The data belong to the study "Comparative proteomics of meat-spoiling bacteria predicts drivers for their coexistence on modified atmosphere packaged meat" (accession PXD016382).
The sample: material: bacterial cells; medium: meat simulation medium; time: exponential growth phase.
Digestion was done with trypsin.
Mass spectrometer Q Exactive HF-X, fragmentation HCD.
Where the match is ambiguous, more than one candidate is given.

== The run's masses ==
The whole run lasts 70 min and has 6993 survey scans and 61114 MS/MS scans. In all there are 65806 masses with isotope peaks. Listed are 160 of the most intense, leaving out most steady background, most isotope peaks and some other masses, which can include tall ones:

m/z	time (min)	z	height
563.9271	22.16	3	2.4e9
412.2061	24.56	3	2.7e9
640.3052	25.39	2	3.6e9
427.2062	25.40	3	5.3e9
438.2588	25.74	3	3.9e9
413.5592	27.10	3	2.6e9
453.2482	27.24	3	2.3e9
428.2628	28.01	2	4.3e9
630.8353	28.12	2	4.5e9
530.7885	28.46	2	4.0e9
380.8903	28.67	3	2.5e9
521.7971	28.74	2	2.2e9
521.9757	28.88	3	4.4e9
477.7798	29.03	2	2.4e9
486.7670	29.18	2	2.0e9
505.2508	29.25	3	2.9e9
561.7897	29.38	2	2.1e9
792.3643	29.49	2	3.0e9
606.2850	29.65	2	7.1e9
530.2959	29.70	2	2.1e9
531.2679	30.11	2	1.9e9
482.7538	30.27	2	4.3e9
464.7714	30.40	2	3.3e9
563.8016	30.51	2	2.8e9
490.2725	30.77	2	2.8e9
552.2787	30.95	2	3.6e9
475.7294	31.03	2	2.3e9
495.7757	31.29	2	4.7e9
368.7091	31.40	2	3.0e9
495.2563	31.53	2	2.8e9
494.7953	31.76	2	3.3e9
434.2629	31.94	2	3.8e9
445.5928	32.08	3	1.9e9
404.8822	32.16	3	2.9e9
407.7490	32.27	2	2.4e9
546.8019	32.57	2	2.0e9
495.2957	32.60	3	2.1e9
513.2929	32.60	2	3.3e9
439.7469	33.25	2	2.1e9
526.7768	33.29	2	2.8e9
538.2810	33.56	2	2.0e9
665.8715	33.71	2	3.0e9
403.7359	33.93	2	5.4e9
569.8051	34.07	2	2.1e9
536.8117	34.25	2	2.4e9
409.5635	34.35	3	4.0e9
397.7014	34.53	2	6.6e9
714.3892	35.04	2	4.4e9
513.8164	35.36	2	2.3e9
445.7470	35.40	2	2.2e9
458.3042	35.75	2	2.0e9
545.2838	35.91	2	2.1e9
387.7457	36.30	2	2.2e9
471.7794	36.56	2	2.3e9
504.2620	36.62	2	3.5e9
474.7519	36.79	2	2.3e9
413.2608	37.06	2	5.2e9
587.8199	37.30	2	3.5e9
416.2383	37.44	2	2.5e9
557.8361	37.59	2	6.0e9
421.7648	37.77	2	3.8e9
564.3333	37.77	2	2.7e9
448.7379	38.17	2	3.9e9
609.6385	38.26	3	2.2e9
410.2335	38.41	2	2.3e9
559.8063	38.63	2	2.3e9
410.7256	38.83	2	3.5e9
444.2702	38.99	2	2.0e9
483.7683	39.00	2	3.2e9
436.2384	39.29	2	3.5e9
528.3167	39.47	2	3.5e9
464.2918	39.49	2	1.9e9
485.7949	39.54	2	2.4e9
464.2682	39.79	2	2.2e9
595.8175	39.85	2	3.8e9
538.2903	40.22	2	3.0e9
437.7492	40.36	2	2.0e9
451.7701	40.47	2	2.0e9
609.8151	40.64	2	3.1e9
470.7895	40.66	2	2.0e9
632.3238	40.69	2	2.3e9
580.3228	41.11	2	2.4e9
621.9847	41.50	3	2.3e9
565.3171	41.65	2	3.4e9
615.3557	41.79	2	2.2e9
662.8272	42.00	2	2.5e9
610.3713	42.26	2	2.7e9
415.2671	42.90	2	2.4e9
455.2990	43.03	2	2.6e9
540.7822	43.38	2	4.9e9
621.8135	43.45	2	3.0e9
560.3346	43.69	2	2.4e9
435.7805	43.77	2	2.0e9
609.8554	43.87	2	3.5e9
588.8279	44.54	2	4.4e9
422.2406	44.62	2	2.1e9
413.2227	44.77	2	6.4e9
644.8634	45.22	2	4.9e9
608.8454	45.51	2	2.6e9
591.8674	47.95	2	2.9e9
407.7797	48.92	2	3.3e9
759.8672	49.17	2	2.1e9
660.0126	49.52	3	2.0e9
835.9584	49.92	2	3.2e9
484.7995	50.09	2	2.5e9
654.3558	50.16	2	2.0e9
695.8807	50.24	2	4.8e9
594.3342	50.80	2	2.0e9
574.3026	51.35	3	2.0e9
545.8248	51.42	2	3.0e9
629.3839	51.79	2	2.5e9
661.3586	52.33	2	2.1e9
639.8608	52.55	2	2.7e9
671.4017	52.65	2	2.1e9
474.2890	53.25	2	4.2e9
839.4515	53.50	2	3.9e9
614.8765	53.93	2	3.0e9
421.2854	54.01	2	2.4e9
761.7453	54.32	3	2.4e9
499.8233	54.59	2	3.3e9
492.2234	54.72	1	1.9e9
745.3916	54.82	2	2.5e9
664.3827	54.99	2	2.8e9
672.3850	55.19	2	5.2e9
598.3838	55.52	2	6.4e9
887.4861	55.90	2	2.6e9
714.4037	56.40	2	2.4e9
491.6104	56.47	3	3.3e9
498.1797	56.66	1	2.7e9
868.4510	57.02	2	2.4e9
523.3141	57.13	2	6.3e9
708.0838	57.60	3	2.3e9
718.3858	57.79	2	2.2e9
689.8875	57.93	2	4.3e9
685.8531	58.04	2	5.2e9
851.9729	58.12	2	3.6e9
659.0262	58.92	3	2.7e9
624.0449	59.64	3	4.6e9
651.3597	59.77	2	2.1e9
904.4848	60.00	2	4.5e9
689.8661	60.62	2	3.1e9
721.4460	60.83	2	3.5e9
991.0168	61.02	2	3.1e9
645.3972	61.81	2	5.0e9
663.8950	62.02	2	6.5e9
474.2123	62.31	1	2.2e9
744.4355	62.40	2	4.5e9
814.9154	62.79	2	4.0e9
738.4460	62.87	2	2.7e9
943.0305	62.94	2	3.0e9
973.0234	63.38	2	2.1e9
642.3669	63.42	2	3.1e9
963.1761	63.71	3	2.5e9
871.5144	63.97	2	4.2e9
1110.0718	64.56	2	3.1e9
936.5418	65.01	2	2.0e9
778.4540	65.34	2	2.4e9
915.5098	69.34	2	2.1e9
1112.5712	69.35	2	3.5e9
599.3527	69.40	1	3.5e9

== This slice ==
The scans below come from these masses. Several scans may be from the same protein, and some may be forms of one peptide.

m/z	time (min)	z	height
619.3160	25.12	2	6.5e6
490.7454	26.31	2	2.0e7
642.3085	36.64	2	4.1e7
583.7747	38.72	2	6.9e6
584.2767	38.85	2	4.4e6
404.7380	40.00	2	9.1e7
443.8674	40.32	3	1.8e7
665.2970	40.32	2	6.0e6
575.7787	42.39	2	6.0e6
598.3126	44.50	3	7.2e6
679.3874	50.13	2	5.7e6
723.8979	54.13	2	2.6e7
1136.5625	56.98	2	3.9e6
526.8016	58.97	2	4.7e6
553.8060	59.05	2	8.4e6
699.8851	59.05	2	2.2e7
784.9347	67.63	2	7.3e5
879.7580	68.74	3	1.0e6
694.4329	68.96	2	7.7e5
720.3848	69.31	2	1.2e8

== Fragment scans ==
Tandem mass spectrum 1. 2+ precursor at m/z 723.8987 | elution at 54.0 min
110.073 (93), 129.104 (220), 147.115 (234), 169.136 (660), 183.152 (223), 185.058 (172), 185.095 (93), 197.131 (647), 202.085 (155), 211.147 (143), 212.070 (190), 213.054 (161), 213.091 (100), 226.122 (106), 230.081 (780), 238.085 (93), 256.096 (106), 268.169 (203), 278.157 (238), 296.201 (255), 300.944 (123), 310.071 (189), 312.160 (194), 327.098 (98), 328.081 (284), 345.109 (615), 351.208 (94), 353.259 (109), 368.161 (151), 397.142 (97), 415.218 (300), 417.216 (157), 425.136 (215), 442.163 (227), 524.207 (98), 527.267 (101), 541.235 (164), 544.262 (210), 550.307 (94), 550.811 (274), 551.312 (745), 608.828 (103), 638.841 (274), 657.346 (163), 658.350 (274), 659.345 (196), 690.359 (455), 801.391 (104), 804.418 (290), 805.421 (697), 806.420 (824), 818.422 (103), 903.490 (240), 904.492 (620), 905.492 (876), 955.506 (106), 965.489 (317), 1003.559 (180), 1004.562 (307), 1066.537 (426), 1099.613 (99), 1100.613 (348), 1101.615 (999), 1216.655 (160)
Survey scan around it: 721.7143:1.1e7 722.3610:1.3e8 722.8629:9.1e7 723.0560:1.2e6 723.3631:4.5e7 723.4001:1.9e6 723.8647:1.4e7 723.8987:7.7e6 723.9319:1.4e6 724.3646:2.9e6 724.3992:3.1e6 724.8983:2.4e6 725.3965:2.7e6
First choice: IGPLTFQPSEVMK, probable, 90%
Assigned peaks: [(690.359, "y(6)"), (1066.537, "y(9)"), (965.489, "y(8)"), (638.841, "y(11)^2"), (658.350, "y(12)-H2O^2"), (278.157, "y(2)"), (147.115, "y(1)"), (129.104, "y(1)-H2O"), (268.169, "b(3)"), (801.391, "y(7)-NH3"), (818.422, "y(7)")]
Likely also present: DNDPVVFLEHMK, 2+, precursor 722.36. Ions: b(2) 230.081, b(3) 345.109, y(3) 415.218, b(4) 442.163, b(5) 541.235, y(4) 544.262, y(5) 657.346, y(6) 804.418, y(7) 903.490, y(9) 1099.613

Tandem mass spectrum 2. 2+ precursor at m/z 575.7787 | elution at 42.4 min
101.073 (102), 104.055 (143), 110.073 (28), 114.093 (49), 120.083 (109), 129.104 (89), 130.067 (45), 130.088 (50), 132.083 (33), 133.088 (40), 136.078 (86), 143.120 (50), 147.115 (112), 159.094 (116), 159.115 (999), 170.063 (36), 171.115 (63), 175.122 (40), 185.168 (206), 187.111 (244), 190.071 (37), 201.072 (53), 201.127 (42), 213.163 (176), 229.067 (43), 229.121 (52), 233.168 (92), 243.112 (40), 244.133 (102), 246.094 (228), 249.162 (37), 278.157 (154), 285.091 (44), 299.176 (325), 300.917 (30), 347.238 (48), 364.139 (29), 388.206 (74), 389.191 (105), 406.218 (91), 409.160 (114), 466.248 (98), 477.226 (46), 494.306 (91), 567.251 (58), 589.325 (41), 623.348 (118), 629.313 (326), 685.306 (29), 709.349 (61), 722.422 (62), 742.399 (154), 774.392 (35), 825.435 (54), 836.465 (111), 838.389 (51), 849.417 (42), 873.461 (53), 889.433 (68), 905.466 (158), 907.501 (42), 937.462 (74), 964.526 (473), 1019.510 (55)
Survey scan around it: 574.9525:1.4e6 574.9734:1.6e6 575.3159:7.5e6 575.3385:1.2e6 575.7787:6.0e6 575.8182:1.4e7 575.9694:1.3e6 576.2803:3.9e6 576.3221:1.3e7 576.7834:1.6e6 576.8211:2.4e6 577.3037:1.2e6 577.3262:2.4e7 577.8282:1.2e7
First choice: MNYIYGYAR, confident, 99%
Assigned peaks: [(629.313, "y(5)"), (246.094, "b(2)"), (905.466, "y(7)"), (742.399, "y(6)"), (104.055, "immonium M"), (409.160, "b(3)"), (466.248, "y(4)"), (136.078, "immonium Y"), (1019.510, "y(8)"), (229.067, "b(2)-NH3"), (175.122, "y(1)"), (685.306, "b(5)")]
Likely also present: SVGANVEFTVK, 2+, precursor 575.82. Ions: y(1) 147.115, b(2) 187.111, b(3) 244.133, y(4) 494.306, y(5) 623.348, y(6) 722.422, y(7) 836.465, y(8) 907.501, y(9) 964.526

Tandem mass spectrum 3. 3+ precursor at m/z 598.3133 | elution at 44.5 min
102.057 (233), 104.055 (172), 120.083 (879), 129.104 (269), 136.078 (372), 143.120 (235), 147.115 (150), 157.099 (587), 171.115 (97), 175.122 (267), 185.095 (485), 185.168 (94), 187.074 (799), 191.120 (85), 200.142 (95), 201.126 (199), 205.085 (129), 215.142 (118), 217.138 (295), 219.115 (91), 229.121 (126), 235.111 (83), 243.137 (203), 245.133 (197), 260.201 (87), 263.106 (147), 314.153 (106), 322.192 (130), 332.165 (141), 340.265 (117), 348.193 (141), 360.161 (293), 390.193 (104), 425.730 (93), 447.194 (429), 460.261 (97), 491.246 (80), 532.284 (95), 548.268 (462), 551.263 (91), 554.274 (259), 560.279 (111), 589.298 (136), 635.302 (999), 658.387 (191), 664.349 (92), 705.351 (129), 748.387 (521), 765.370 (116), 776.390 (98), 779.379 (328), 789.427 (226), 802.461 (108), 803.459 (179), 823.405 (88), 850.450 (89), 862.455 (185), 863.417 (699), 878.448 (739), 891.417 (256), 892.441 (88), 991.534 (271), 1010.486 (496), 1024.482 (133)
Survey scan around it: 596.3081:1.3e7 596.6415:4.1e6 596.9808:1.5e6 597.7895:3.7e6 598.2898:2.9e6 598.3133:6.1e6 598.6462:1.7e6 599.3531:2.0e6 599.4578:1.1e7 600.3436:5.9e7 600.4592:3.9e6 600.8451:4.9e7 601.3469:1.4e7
First choice: KLSTVEMIDADELSNK, probable, 90%
Assigned peaks: [(129.104, "y(1)-H2O"), (891.417, "y(8)"), (102.057, "immonium E"), (789.427, "b(7)"), (658.387, "b(6)"), (104.055, "immonium M"), (147.115, "y(1)"), (348.193, "y(3)"), (705.351, "y(6)"), (776.390, "y(7)")]
Likely also present: SPFDLSGGQMR, 2+, precursor 597.79. Ions: y(1) 175.122, b(2) 185.095, b(3) 332.165, b(4) 447.194, y(4) 491.246, y(5) 548.268, b(5) 560.279, y(6) 635.302, y(7) 748.387, y(8) 863.417, y(9) 1010.486

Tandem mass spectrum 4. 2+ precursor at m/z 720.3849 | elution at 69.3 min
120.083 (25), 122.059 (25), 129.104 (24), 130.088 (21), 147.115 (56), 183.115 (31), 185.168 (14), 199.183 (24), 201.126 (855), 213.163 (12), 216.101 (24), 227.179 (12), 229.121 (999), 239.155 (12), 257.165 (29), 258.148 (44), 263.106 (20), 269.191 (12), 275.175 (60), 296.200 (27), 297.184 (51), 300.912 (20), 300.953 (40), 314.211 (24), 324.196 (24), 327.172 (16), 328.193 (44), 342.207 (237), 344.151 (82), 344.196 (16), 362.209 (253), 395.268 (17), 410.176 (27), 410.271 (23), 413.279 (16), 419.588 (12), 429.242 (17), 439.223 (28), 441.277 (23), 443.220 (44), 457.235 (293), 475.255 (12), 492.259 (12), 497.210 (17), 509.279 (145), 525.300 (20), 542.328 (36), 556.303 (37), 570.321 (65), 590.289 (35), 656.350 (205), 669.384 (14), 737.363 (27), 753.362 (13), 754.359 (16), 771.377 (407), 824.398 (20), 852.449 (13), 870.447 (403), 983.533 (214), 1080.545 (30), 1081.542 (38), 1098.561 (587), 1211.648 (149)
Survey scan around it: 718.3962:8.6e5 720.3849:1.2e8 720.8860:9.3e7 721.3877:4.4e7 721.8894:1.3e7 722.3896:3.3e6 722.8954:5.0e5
First choice: DLIDLVDFFSQK, confident, 99%
Assigned peaks: [(229.121, "b(2)"), (201.126, "a(2)"), (1098.561, "y(9)"), (771.377, "y(6)"), (870.447, "y(7)"), (457.235, "b(4)"), (362.209, "y(3)"), (342.207, "b(3)"), (983.533, "y(8)"), (656.350, "y(5)"), (1211.648, "y(10)"), (509.279, "y(4)"), (570.321, "b(5)"), (275.175, "y(2)"), (147.115, "y(1)"), (443.220, "DLVD internal"), (328.193, "DLV internal"), (258.148, "y(2)-NH3"), (1081.542, "y(9)-NH3"), (542.328, "a(5)"), (1080.545, "y(9)-H2O"), (257.165, "y(2)-H2O"), (439.223, "b(4)-H2O"), (410.176, "DFF internal"), (120.083, "immonium F"), (314.211, "a(3)"), (324.196, "b(3)-H2O"), (216.101, "SQ internal"), (129.104, "y(1)-H2O"), (199.183, "LI-CO internal"), (441.277, "IDLV internal"), (130.088, "y(1)-NH3"), (263.106, "DF internal"), (429.242, "a(4)"), (497.210, "DFFS internal"), (344.196, "y(3)-H2O"), (669.384, "b(6)"), (185.168, "LV-CO internal"), (753.362, "y(6)-H2O"), (213.163, "LV internal"), (227.179, "LI internal")]

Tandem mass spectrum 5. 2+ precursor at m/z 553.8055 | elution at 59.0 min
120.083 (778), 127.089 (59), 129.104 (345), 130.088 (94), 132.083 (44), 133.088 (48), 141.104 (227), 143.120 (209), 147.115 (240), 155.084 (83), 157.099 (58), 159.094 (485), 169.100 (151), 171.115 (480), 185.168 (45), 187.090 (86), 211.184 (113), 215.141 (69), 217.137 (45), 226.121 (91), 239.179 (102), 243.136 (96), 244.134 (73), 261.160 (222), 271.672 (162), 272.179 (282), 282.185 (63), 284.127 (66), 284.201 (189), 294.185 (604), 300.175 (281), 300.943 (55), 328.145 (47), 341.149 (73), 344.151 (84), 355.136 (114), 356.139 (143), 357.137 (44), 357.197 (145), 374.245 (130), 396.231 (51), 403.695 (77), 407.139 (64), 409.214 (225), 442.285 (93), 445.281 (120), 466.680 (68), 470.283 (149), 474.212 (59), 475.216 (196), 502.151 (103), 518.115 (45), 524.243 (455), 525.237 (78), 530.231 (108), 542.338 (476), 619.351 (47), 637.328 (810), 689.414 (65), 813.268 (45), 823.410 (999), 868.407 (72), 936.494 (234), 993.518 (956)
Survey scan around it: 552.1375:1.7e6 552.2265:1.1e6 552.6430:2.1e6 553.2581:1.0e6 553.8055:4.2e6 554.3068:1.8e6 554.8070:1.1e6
First choice: IGLWIDDFK, confident, 99%
Assigned peaks: [(823.410, "y(6)"), (993.518, "y(8)"), (637.328, "y(5)"), (120.083, "immonium F"), (294.185, "y(2)"), (159.094, "immonium W"), (171.115, "b(2)"), (524.243, "y(4)"), (129.104, "y(1)-H2O"), (272.179, "LW-CO internal"), (300.175, "LW internal"), (147.115, "y(1)"), (936.494, "y(7)"), (409.214, "y(3)"), (143.120, "a(2)"), (284.201, "b(3)"), (470.283, "b(4)"), (357.197, "GLW internal"), (530.231, "WIDD internal"), (130.088, "y(1)-NH3"), (442.285, "a(4)"), (344.151, "IDD internal"), (403.695, "y(6)-NH3^2")]

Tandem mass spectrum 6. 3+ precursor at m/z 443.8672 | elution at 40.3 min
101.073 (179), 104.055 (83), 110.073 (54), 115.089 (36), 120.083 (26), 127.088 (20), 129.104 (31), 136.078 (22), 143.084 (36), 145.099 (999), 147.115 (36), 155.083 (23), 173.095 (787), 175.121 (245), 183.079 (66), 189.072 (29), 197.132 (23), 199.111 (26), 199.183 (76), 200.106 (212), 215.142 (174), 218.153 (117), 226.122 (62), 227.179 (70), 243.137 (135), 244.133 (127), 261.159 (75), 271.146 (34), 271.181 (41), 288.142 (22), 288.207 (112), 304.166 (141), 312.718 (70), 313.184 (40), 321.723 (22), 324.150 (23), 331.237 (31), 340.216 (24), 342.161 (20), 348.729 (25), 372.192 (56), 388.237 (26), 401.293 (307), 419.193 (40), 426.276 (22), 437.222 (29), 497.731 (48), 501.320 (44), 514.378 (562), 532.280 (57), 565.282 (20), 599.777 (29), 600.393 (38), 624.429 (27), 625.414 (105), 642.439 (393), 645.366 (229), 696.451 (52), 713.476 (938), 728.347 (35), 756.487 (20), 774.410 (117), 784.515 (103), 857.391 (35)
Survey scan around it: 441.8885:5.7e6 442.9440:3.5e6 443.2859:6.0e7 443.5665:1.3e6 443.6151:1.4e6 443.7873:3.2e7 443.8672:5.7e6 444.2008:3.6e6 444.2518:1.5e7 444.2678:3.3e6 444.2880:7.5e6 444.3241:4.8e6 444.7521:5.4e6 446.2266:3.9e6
First choice: MGFHEYQFDR, probable, 90%
Assigned peaks: [(175.121, "y(1)"), (101.073, "immonium Q"), (104.055, "immonium M"), (110.073, "immonium H"), (497.731, "y(7)^2"), (728.347, "y(5)"), (857.391, "y(6)"), (189.072, "b(2)"), (437.222, "y(3)"), (599.777, "y(9)^2"), (120.083, "immonium F"), (136.078, "immonium Y"), (565.282, "y(4)")]
Likely also present: TAAQIILR, 2+, precursor 443.29. Ions: b(2) 173.095, b(3) 244.133, y(2) 288.207, b(4) 372.192, y(3) 401.293, y(4) 514.378, y(5) 642.439, y(6) 713.476, y(7) 784.515

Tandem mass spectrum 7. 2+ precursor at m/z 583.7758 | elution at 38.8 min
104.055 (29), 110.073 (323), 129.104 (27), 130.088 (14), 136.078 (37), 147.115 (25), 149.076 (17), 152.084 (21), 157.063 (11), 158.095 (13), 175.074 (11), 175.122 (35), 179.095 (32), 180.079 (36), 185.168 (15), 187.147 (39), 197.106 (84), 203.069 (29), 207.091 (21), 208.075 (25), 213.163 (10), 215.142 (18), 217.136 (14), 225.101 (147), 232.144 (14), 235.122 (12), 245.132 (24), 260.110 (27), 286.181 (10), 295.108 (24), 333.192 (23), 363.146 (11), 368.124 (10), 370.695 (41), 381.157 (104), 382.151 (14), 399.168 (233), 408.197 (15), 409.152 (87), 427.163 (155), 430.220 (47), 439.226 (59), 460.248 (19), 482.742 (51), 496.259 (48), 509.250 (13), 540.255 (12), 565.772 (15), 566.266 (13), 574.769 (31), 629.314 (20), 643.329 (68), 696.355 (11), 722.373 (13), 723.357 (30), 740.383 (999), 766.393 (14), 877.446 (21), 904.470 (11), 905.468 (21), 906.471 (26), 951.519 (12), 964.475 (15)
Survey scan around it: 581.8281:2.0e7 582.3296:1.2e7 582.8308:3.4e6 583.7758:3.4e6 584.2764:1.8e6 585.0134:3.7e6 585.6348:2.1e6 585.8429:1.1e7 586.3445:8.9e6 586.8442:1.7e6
Against scan 2, this peptide measures about 15.99 Da heavier. Shared peaks include scan 2's y(1), y(5) and y(7).
First choice: M(ox)NYIYGYAR, probable, 90%
Assigned peaks: [(136.078, "immonium Y"), (175.122, "y(1)"), (574.769, "precursor-H2O^2"), (104.055, "immonium M"), (905.468, "y(7)"), (629.314, "y(5)"), (158.095, "y(1)-NH3")]

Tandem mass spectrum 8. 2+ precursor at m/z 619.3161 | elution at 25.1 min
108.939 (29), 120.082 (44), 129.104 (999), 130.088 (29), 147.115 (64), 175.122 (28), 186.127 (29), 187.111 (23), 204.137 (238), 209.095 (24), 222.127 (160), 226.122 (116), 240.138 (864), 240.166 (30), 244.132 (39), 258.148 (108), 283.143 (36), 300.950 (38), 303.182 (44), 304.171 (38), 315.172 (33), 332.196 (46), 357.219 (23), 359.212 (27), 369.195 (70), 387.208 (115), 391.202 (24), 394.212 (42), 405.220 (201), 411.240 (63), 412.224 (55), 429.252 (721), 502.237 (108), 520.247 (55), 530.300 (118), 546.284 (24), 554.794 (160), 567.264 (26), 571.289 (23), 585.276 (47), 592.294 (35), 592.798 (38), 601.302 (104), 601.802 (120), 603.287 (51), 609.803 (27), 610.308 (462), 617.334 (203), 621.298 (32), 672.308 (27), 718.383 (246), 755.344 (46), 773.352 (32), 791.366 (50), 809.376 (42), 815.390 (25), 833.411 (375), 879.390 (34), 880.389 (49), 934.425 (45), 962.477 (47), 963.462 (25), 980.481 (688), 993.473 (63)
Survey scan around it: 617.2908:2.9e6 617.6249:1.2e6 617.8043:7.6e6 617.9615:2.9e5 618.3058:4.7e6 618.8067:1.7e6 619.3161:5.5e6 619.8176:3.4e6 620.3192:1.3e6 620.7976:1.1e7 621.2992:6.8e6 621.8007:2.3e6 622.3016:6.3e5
First choice: EKFDTSTPQGK, confident, 99%
Assigned peaks: [(129.104, "y(1)-H2O"), (240.138, "b(2)-H2O"), (429.252, "y(4)"), (980.481, "y(9)"), (610.308, "precursor-H2O^2"), (833.411, "y(8)"), (718.383, "y(7)"), (204.137, "y(2)"), (617.334, "y(6)"), (405.220, "b(3)"), (554.794, "y(10)^2"), (530.300, "y(5)"), (226.122, "PQ internal"), (387.208, "b(3)-H2O"), (502.237, "b(4)-H2O"), (258.148, "b(2)"), (147.115, "y(1)"), (411.240, "y(4)-H2O"), (412.224, "y(4)-NH3"), (520.247, "b(4)"), (603.287, "b(5)-H2O"), (791.366, "b(7)-H2O"), (962.477, "y(9)-H2O"), (332.196, "y(3)"), (120.082, "immonium F"), (809.376, "b(7)"), (283.143, "PQG internal"), (315.172, "y(3)-NH3"), (621.298, "b(5)"), (186.127, "y(2)-H2O"), (130.088, "y(1)-NH3"), (963.462, "y(9)-NH3"), (391.202, "KFD internal"), (546.284, "y(10)-NH3^2"), (187.111, "y(2)-NH3")]

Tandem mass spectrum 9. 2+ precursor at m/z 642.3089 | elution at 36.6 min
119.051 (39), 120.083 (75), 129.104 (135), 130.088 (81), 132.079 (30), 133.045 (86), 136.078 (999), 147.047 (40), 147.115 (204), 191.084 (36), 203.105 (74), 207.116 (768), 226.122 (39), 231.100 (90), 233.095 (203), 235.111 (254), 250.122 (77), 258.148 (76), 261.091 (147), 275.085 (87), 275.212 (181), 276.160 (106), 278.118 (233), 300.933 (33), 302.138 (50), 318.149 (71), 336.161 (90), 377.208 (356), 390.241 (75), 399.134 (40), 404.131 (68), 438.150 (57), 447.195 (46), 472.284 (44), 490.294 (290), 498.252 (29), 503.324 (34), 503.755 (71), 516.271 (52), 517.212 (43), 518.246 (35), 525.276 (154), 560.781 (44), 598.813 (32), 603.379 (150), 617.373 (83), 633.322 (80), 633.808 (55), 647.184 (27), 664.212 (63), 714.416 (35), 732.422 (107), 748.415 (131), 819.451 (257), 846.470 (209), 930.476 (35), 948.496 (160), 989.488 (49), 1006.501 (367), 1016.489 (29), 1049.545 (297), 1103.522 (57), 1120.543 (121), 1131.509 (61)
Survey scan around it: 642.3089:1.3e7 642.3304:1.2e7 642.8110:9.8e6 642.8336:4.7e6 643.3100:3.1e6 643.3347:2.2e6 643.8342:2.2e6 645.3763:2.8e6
First choice: YNC(cam)NEILTEK, confident, 99%
Assigned peaks: [(136.078, "immonium Y"), (1006.501, "y(8)"), (377.208, "y(3)"), (490.294, "y(4)"), (278.118, "b(2)"), (846.470, "y(7)"), (147.115, "y(1)"), (603.379, "y(5)"), (261.091, "b(2)-NH3"), (129.104, "y(1)-H2O"), (1120.543, "y(9)"), (732.422, "y(6)"), (276.160, "y(2)"), (231.100, "TE internal"), (275.085, "NC(cam) internal"), (133.045, "immonium C(cam)"), (130.088, "y(1)-NH3"), (250.122, "a(2)"), (258.148, "y(2)-H2O"), (203.105, "TE-CO internal"), (503.755, "y(8)^2"), (404.131, "C(cam)NE internal"), (664.212, "b(5)-NH3"), (438.150, "b(3)"), (1103.522, "y(9)-NH3"), (560.781, "y(9)^2"), (472.284, "y(4)-H2O"), (517.212, "C(cam)NEI internal"), (714.416, "y(6)-H2O")]
Likely also present: SFTEAMNIDKK, 2+, precursor 642.33. Ions: b(2) 235.111, y(2) 275.212, b(3) 336.161, y(3) 390.241, y(4) 503.324, y(5) 617.373, y(6) 748.415, y(7) 819.451, y(8) 948.496, y(9) 1049.545

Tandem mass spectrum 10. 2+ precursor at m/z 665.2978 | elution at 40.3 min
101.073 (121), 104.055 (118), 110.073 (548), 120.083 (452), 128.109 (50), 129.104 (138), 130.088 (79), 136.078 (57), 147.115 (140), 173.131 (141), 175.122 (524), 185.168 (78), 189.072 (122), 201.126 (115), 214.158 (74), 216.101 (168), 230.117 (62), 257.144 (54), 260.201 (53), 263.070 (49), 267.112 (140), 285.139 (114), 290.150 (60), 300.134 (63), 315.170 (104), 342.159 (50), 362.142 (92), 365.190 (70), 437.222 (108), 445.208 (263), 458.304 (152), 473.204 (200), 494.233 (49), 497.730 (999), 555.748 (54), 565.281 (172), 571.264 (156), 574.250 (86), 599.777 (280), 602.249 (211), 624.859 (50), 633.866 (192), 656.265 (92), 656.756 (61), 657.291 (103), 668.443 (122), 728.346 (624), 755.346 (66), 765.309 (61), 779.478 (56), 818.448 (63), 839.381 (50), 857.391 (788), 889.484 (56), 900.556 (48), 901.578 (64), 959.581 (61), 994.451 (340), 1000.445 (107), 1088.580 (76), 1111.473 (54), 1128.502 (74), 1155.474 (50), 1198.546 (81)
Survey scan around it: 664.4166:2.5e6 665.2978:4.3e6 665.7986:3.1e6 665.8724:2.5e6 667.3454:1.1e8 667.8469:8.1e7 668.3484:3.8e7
The same neutral mass as scan 6, in a different charge state and at about the same time. Shared peaks include that scan's b(2), y(1), y(3), y(4), y(5), y(6), y(7)^2 and y(9)^2.
First choice: MGFHEYQFDR, confident, 99%
Assigned peaks: [(497.730, "y(7)^2"), (857.391, "y(6)"), (728.346, "y(5)"), (110.073, "immonium H"), (175.122, "y(1)"), (120.083, "immonium F"), (994.451, "y(7)"), (599.777, "y(9)^2"), (445.208, "a(4)"), (602.249, "b(5)"), (473.204, "b(4)"), (565.281, "y(4)"), (571.264, "y(8)^2"), (267.112, "HE internal"), (189.072, "b(2)"), (101.073, "immonium Q"), (104.055, "immonium M"), (285.139, "FH internal"), (437.222, "y(3)"), (574.250, "a(5)"), (1198.546, "y(9)"), (765.309, "b(6)"), (290.150, "y(2)"), (136.078, "immonium Y"), (257.144, "FH-CO internal"), (839.381, "y(6)-H2O"), (342.159, "GFH internal"), (1155.474, "b(9)")]
Likely also present: VTQDDLYESMK, 2+, precursor 664.81. Ions: y(1) 147.115, b(2) 201.126, y(3) 365.190, y(4) 494.233, y(8) 1000.445, y(9) 1128.502

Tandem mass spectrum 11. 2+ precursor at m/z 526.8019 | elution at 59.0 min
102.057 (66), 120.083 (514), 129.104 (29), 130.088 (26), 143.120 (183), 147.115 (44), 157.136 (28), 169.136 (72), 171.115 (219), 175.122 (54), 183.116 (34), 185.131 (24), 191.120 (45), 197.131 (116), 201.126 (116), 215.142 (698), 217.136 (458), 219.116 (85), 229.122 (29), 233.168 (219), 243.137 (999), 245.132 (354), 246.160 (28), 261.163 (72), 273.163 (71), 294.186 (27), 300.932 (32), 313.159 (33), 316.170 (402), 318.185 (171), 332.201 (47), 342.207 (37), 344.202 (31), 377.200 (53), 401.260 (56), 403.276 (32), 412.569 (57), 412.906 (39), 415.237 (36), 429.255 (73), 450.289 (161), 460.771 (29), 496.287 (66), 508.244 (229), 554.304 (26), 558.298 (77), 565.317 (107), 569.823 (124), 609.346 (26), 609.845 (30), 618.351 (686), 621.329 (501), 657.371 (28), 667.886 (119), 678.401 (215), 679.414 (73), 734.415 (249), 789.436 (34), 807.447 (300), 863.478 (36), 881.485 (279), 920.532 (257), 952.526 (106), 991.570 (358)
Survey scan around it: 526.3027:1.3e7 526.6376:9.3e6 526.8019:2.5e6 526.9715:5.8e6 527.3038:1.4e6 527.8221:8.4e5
First choice: VAFILMMAR with an M+1 precursor, confident, 99%
Assigned peaks: [(120.083, "immonium F"), (621.329, "y(5)"), (881.485, "y(7)"), (734.415, "y(6)"), (508.244, "y(4)"), (171.115, "b(2)"), (143.120, "a(2)"), (318.185, "b(3)"), (952.526, "y(8)"), (175.122, "y(1)"), (377.200, "y(3)"), (332.201, "AFI internal"), (246.160, "y(2)")]

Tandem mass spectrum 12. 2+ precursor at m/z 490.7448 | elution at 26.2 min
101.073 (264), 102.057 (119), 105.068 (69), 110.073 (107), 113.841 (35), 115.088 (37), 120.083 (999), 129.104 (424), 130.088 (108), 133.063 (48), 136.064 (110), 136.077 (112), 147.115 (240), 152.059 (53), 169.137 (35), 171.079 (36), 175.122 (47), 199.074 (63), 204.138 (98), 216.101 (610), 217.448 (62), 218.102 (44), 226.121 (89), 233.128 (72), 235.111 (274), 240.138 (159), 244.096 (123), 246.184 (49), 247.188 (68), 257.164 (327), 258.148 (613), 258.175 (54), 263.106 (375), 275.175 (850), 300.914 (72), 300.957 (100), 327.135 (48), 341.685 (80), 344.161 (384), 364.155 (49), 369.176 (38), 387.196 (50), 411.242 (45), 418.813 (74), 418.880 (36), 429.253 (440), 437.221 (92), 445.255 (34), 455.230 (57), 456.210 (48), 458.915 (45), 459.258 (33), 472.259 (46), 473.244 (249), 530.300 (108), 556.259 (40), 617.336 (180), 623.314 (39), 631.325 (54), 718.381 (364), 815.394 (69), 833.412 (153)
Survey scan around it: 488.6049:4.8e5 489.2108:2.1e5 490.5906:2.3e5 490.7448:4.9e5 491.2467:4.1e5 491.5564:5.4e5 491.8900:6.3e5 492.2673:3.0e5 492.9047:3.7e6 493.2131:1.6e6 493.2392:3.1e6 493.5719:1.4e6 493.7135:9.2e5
Relative to scan 8, the neutral mass is about 257.14 Da lighter. Recurring here: that scan's y(1), y(2), y(4), y(5), y(6), y(7) and y(8). Moved by the same mass: scan 8's b(4) to 263.106 (b(2) here), b(5) to 364.155 (b(3) here).
First choice: FDTSTPQGK, confident, 99%
Assigned peaks: [(120.083, "immonium F"), (429.253, "y(4)"), (129.104, "y(1)-H2O"), (263.106, "b(2)"), (718.381, "y(7)"), (235.111, "a(2)"), (101.073, "immonium Q"), (147.115, "y(1)"), (617.336, "y(6)"), (833.412, "y(8)"), (130.088, "y(1)-NH3"), (530.300, "y(5)"), (204.138, "y(2)"), (815.394, "y(8)-H2O"), (364.155, "b(3)"), (411.242, "y(4)-H2O")]

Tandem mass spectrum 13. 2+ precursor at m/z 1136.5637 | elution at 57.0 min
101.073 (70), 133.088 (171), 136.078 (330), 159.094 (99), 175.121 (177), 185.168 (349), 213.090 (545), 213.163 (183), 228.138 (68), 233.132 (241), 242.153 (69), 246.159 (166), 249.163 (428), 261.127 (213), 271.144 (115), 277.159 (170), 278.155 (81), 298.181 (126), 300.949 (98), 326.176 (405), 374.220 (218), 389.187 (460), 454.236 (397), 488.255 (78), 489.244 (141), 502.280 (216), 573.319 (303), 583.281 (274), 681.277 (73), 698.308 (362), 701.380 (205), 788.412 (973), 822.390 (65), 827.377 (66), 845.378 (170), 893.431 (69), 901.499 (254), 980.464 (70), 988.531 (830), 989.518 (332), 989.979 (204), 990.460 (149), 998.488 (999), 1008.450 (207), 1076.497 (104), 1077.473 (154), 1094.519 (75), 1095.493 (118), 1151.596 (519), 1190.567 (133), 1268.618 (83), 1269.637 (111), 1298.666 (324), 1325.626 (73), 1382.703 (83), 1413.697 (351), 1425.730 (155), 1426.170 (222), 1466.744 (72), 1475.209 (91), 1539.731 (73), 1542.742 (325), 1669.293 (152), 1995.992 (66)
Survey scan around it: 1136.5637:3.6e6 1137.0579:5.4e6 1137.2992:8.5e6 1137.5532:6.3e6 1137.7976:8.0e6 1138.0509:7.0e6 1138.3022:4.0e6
First choice: YIPDIQEDFYSISQAQQAR, confident, 99%
Assigned peaks: [(998.488, "y(17)^2"), (788.412, "y(7)"), (988.531, "y(9)"), (213.090, "PD internal"), (1151.596, "y(10)"), (249.163, "a(2)"), (326.176, "IPD internal"), (454.236, "PDIQ internal"), (698.308, "PDIQED internal"), (1413.697, "y(12)"), (136.078, "immonium Y"), (1542.742, "y(13)"), (1298.666, "y(11)"), (573.319, "y(5)"), (583.281, "PDIQE internal"), (901.499, "y(8)"), (374.220, "y(3)"), (502.280, "y(4)"), (701.380, "y(6)"), (989.979, "y(17)-NH3^2"), (175.121, "y(1)"), (277.159, "b(2)"), (246.159, "y(2)"), (489.244, "b(4)"), (101.073, "immonium Q"), (242.153, "IQ internal")]

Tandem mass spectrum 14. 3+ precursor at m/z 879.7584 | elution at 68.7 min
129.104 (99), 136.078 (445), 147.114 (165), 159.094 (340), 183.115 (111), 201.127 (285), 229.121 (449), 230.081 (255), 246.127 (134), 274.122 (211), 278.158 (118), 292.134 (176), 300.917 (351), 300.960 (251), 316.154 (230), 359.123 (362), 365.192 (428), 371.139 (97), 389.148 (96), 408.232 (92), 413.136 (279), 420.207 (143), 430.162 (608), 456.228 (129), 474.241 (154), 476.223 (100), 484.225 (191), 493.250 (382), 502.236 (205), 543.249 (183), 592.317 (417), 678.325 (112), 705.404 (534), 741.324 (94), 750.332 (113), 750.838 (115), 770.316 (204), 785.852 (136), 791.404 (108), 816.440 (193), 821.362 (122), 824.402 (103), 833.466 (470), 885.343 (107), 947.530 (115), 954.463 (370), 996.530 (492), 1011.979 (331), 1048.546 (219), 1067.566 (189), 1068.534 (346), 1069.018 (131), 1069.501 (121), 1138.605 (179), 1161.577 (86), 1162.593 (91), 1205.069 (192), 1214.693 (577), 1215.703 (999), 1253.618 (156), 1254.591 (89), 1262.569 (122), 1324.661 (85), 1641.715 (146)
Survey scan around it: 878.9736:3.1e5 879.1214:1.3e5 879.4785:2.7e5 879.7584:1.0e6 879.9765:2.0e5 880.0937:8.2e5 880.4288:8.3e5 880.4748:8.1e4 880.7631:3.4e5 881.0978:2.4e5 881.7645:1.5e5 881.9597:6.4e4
First choice: IDSWLDPYHDAADAAYQLVQSMK, confident, 99%
Assigned peaks: [(705.404, "y(6)"), (996.530, "y(8)"), (833.466, "y(7)"), (229.121, "b(2)"), (136.078, "immonium Y"), (365.192, "y(3)"), (592.317, "y(5)"), (493.250, "y(4)"), (954.463, "y(17)^2"), (159.094, "immonium W"), (1011.979, "y(18)^2"), (201.127, "a(2)"), (316.154, "b(3)"), (274.122, "SW internal"), (502.236, "b(4)"), (816.440, "y(7)-NH3"), (1205.069, "y(21)^2"), (484.225, "b(4)-H2O"), (1067.566, "y(9)"), (1138.605, "y(10)"), (292.134, "YQ internal"), (147.114, "y(1)"), (1253.618, "y(11)"), (474.241, "a(4)"), (1641.715, "b(15)"), (785.852, "b(14)^2"), (246.127, "SW-CO internal"), (821.362, "b(15)^2"), (278.158, "y(2)"), (750.838, "b(13)^2+i"), (750.332, "b(13)^2"), (824.402, "y(15)^2"), (476.223, "y(4)-NH3"), (129.104, "y(1)-H2O"), (371.139, "DSW-H2O internal"), (389.148, "DSW internal"), (741.324, "b(13)-H2O^2"), (408.232, "y(7)-H2O^2"), (1324.661, "y(12)")]
Likely also present: DNEALPAVLIYYTFK, 2+, precursor 878.97. Ions: b(2) 230.081, b(3) 359.123, b(4) 430.162, b(5) 543.249, y(7) 947.530, y(10) 1214.693

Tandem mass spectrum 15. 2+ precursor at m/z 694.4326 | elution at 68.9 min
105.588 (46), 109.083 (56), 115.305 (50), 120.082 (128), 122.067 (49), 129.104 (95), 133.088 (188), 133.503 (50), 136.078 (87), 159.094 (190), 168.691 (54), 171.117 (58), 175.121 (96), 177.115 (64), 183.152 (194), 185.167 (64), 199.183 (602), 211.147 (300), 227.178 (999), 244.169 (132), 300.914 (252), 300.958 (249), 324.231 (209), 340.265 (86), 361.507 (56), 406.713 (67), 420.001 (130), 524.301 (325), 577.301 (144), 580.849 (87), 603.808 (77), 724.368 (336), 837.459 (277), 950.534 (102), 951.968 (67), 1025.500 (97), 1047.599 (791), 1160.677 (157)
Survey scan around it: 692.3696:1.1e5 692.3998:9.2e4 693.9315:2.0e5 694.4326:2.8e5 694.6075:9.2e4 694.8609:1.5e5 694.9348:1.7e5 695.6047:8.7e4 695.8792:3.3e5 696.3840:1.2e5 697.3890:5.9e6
First choice: IILPLIFSSLDR with an M+1 precursor, confident, 99%
Assigned peaks: [(227.178, "b(2)"), (1047.599, "y(9)"), (199.183, "a(2)"), (724.368, "y(6)"), (524.301, "y(9)^2"), (211.147, "LP internal"), (837.459, "y(7)"), (324.231, "ILP internal"), (183.152, "LP-CO internal"), (1160.677, "y(10)"), (577.301, "y(5)"), (120.082, "immonium F"), (950.534, "y(8)"), (175.121, "y(1)"), (580.849, "y(10)^2"), (340.265, "b(3)")]

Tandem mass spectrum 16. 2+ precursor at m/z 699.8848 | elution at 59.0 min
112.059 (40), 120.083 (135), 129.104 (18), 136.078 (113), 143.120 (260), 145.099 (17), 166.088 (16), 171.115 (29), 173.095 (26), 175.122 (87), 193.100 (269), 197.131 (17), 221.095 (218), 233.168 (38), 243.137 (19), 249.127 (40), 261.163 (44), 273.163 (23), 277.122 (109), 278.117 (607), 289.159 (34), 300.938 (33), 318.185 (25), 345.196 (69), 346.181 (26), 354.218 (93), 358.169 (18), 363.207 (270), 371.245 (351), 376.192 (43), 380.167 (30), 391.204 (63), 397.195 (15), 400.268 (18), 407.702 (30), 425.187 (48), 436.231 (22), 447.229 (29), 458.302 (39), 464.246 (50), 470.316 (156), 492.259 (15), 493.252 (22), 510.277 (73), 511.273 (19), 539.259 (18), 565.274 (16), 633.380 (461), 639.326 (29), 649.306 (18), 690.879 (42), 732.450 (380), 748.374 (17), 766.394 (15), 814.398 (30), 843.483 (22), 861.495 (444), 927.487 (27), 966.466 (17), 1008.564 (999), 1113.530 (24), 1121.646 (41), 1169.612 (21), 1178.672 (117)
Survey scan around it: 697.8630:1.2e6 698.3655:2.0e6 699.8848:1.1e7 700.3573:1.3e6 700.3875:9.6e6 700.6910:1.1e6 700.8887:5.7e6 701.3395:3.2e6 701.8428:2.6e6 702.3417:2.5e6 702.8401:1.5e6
First choice: GYGIFEVYVPVR, confident, 99%
Assigned peaks: [(1008.564, "y(8)"), (278.117, "b(3)"), (633.380, "y(5)"), (861.495, "y(7)"), (732.450, "y(6)"), (371.245, "y(3)"), (363.207, "a(4)"), (193.100, "a(2)"), (143.120, "GI-CO internal"), (221.095, "b(2)"), (470.316, "y(4)"), (120.083, "immonium F"), (1178.672, "y(10)"), (136.078, "immonium Y"), (277.122, "FE internal"), (354.218, "y(3)-NH3"), (175.122, "y(1)"), (391.204, "b(4)"), (261.163, "IF internal"), (376.192, "FEV internal"), (690.879, "precursor-H2O^2"), (1121.646, "y(9)"), (249.127, "FE-CO internal"), (233.168, "IF-CO internal"), (171.115, "GI internal"), (447.229, "GIFE internal"), (318.185, "GIF internal"), (843.483, "y(7)-H2O"), (539.259, "FEVY internal"), (649.306, "b(6)-H2O"), (197.131, "VP internal"), (748.374, "b(7)-H2O"), (766.394, "b(7)")]

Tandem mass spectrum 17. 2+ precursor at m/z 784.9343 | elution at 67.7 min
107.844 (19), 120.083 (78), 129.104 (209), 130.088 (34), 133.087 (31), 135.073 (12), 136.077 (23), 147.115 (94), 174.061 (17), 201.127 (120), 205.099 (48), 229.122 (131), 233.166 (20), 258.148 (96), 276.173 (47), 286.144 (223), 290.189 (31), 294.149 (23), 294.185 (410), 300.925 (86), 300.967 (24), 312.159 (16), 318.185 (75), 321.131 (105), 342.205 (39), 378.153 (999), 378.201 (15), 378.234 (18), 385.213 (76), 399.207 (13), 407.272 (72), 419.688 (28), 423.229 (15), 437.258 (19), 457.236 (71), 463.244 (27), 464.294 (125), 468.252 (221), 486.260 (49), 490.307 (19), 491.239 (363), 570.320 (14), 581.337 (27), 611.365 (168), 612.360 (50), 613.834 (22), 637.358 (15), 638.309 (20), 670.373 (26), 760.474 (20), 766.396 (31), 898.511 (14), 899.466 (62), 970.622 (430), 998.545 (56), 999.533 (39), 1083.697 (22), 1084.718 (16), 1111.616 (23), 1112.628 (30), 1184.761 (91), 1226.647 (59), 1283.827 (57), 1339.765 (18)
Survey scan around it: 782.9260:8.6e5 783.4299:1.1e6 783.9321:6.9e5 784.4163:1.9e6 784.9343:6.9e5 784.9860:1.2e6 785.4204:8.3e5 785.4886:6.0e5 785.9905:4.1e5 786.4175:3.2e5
First choice: DLIDLVDFFSQKK with an M+1 precursor, confident, 99%
Assigned peaks: [(129.104, "y(1)-H2O"), (229.122, "b(2)"), (201.127, "a(2)"), (147.115, "y(1)"), (120.083, "immonium F"), (457.236, "b(4)"), (899.466, "y(7)"), (1226.647, "y(10)"), (998.545, "y(8)"), (342.205, "b(3)"), (130.088, "y(1)-NH3"), (766.396, "b(7)-H2O"), (1112.628, "y(9)+i"), (670.373, "y(11)^2"), (1111.616, "y(9)"), (613.834, "y(10)^2"), (490.307, "y(4)"), (1339.765, "y(11)"), (570.320, "b(5)")]

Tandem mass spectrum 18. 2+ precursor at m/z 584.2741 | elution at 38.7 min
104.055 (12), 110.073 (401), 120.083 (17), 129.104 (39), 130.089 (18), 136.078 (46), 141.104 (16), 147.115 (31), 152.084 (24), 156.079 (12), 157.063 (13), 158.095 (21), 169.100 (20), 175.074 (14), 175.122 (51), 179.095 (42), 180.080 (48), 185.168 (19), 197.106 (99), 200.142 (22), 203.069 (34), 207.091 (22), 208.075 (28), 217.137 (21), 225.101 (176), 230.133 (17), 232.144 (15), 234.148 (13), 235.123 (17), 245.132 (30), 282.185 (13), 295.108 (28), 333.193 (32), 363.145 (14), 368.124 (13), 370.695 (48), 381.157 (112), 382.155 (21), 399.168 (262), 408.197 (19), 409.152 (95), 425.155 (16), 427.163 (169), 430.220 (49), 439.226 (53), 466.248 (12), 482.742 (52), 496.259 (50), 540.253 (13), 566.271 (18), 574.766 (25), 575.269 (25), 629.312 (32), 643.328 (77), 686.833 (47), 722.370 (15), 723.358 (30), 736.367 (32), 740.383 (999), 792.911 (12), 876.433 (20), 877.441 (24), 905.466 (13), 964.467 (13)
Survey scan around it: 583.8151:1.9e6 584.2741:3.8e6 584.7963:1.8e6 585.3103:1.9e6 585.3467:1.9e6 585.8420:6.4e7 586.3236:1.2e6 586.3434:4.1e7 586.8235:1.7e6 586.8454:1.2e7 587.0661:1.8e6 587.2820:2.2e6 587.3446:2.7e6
First choice: M(ox)NYIYGYAR with an M+1 precursor, possible, 55%
Assigned peaks: [(175.122, "y(1)"), (136.078, "immonium Y"), (629.312, "y(5)"), (575.269, "precursor-NH3^2"), (574.766, "precursor-H2O^2"), (158.095, "y(1)-NH3"), (425.155, "b(3)"), (905.466, "y(7)"), (104.055, "immonium M"), (466.248, "y(4)")]

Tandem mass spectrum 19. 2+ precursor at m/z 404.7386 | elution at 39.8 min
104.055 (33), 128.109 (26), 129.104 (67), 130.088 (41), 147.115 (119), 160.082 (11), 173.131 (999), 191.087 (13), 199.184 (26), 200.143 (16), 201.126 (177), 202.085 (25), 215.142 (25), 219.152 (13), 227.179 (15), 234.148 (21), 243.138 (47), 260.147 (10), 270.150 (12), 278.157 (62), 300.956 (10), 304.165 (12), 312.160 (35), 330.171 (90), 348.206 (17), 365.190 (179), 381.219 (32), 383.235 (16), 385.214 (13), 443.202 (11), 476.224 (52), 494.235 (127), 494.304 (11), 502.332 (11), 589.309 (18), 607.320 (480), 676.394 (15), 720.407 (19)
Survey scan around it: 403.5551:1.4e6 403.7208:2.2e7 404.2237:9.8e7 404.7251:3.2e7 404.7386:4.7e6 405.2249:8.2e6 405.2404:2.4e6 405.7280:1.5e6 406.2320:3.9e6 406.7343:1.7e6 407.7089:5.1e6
First choice: SNLIFSK, likely, 80%; else TVNLFSK, unlikely, 5%
Different peptides fit this precursor.
Assigned peaks for the first candidate: [(147.115, "y(1)"), (129.104, "y(1)-H2O"), (130.088, "y(1)-NH3"), (381.219, "y(3)"), (202.085, "b(2)"), (234.148, "y(2)"), (494.304, "y(4)")]

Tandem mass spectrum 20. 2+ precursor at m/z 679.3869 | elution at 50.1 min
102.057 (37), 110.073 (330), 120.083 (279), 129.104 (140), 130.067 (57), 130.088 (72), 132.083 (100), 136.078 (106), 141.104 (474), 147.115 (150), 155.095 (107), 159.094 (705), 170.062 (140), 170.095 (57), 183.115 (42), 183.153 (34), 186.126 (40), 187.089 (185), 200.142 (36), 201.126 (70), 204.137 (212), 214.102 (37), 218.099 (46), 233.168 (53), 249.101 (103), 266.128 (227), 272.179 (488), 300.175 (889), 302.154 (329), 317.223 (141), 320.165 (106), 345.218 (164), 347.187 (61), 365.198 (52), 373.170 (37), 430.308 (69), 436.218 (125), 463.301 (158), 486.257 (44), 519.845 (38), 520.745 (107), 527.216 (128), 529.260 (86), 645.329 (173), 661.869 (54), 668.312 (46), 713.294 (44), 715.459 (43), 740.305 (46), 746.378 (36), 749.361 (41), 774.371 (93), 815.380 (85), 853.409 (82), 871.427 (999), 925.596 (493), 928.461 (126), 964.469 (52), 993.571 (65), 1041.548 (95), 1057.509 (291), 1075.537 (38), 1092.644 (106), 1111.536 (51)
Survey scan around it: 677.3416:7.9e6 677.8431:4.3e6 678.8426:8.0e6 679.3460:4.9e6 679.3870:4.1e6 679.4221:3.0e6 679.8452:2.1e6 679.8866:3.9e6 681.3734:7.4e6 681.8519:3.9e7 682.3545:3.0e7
First choice: HQVSTDFLLLGK, confident, 99%
Assigned peaks: [(110.073, "immonium H"), (120.083, "immonium F"), (266.128, "b(2)"), (204.137, "y(2)"), (147.115, "y(1)"), (317.223, "y(3)"), (129.104, "y(1)-H2O"), (928.461, "b(8)"), (1092.644, "y(10)"), (249.101, "b(2)-NH3"), (1041.548, "b(9)"), (815.380, "b(7)"), (130.088, "y(1)-NH3"), (430.308, "y(4)"), (993.571, "y(9)"), (347.187, "b(3)-H2O"), (365.198, "b(3)"), (668.312, "b(6)"), (186.126, "y(2)-H2O")]

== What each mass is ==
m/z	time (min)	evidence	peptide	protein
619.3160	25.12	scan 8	EKFDTSTPQGK	Resolvase (A0A2R8A2P8)
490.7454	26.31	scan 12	FDTSTPQGK	Resolvase (A0A2R8A2P8)
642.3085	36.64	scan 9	YNC(cam)NEILTEK	Resolvase (A0A2R8A2P8)
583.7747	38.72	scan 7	M(ox)NYIYGYAR	Resolvase (A0A2R8A2P8)
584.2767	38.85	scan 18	M(ox)NYIYGYAR with an M+1 precursor (uncertain)	Resolvase (A0A2R8A2P8), if the peptide is right
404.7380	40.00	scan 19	SNLIFSK (uncertain)	-
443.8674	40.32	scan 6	MGFHEYQFDR	Rod shape-determining protein RodA (A0AAW8RB95)
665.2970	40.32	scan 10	MGFHEYQFDR	Rod shape-determining protein RodA (A0AAW8RB95)
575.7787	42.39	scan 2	MNYIYGYAR	Resolvase (A0A2R8A2P8)
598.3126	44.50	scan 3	KLSTVEMIDADELSNK	DnaD domain protein (A0AAW8RH08)
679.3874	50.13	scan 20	HQVSTDFLLLGK	Rod shape-determining protein RodA (A0AAW8RB95)
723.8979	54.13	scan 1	IGPLTFQPSEVMK	Rod shape-determining protein RodA (A0AAW8RB95)
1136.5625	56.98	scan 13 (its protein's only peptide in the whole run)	YIPDIQEDFYSISQAQQAR	Energy-coupling factor transporter transmembrane protein EcfT (A0AAW8RBP5) (rests on one peptide)
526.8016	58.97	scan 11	VAFILMMAR with an M+1 precursor	Rod shape-determining protein RodA (A0AAW8RB95)
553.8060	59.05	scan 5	IGLWIDDFK	DnaD domain protein (A0AAW8RH08)
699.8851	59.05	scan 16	GYGIFEVYVPVR	Rod shape-determining protein RodA (A0AAW8RB95)
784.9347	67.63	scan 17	DLIDLVDFFSQKK with an M+1 precursor	Resolvase (A0A2R8A2P8)
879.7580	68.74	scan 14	IDSWLDPYHDAADAAYQLVQSMK	Rod shape-determining protein RodA (A0AAW8RB95)
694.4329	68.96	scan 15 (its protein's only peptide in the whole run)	IILPLIFSSLDR with an M+1 precursor	Energy-coupling factor transporter transmembrane protein EcfT (A0AAW8RBP5) (rests on one peptide)
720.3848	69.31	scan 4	DLIDLVDFFSQK	Resolvase (A0A2R8A2P8)

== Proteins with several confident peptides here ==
- Scans 1, 6, 10, 11, 14, 16 and 20: 6 peptides of Rod shape-determining protein RodA (MX635_10095, A0AAW8RB95). These scans cover residues 110-131, 143-154, 224-256 and 267-278 of its 394 residues.
- Scans 2, 4, 7, 8, 9, 12 and 17: 6 peptides of Resolvase (CKN69_13180, A0A2R8A2P8). These scans cover residues 1-9, 27-36, 74-86 and 94-104 of its 187 residues. Scan 18 may belong here too.
- Scans 3 and 5: 2 peptides of DnaD domain protein (MX635_13730, A0AAW8RH08). These scans cover residues 180-188 and 230-245 of its 298 residues.
- Scans 13 and 15: 2 peptides of Energy-coupling factor transporter transmembrane protein EcfT (MX635_01115, A0AAW8RBP5). These scans cover residues 167-185 and 205-216 of its 277 residues.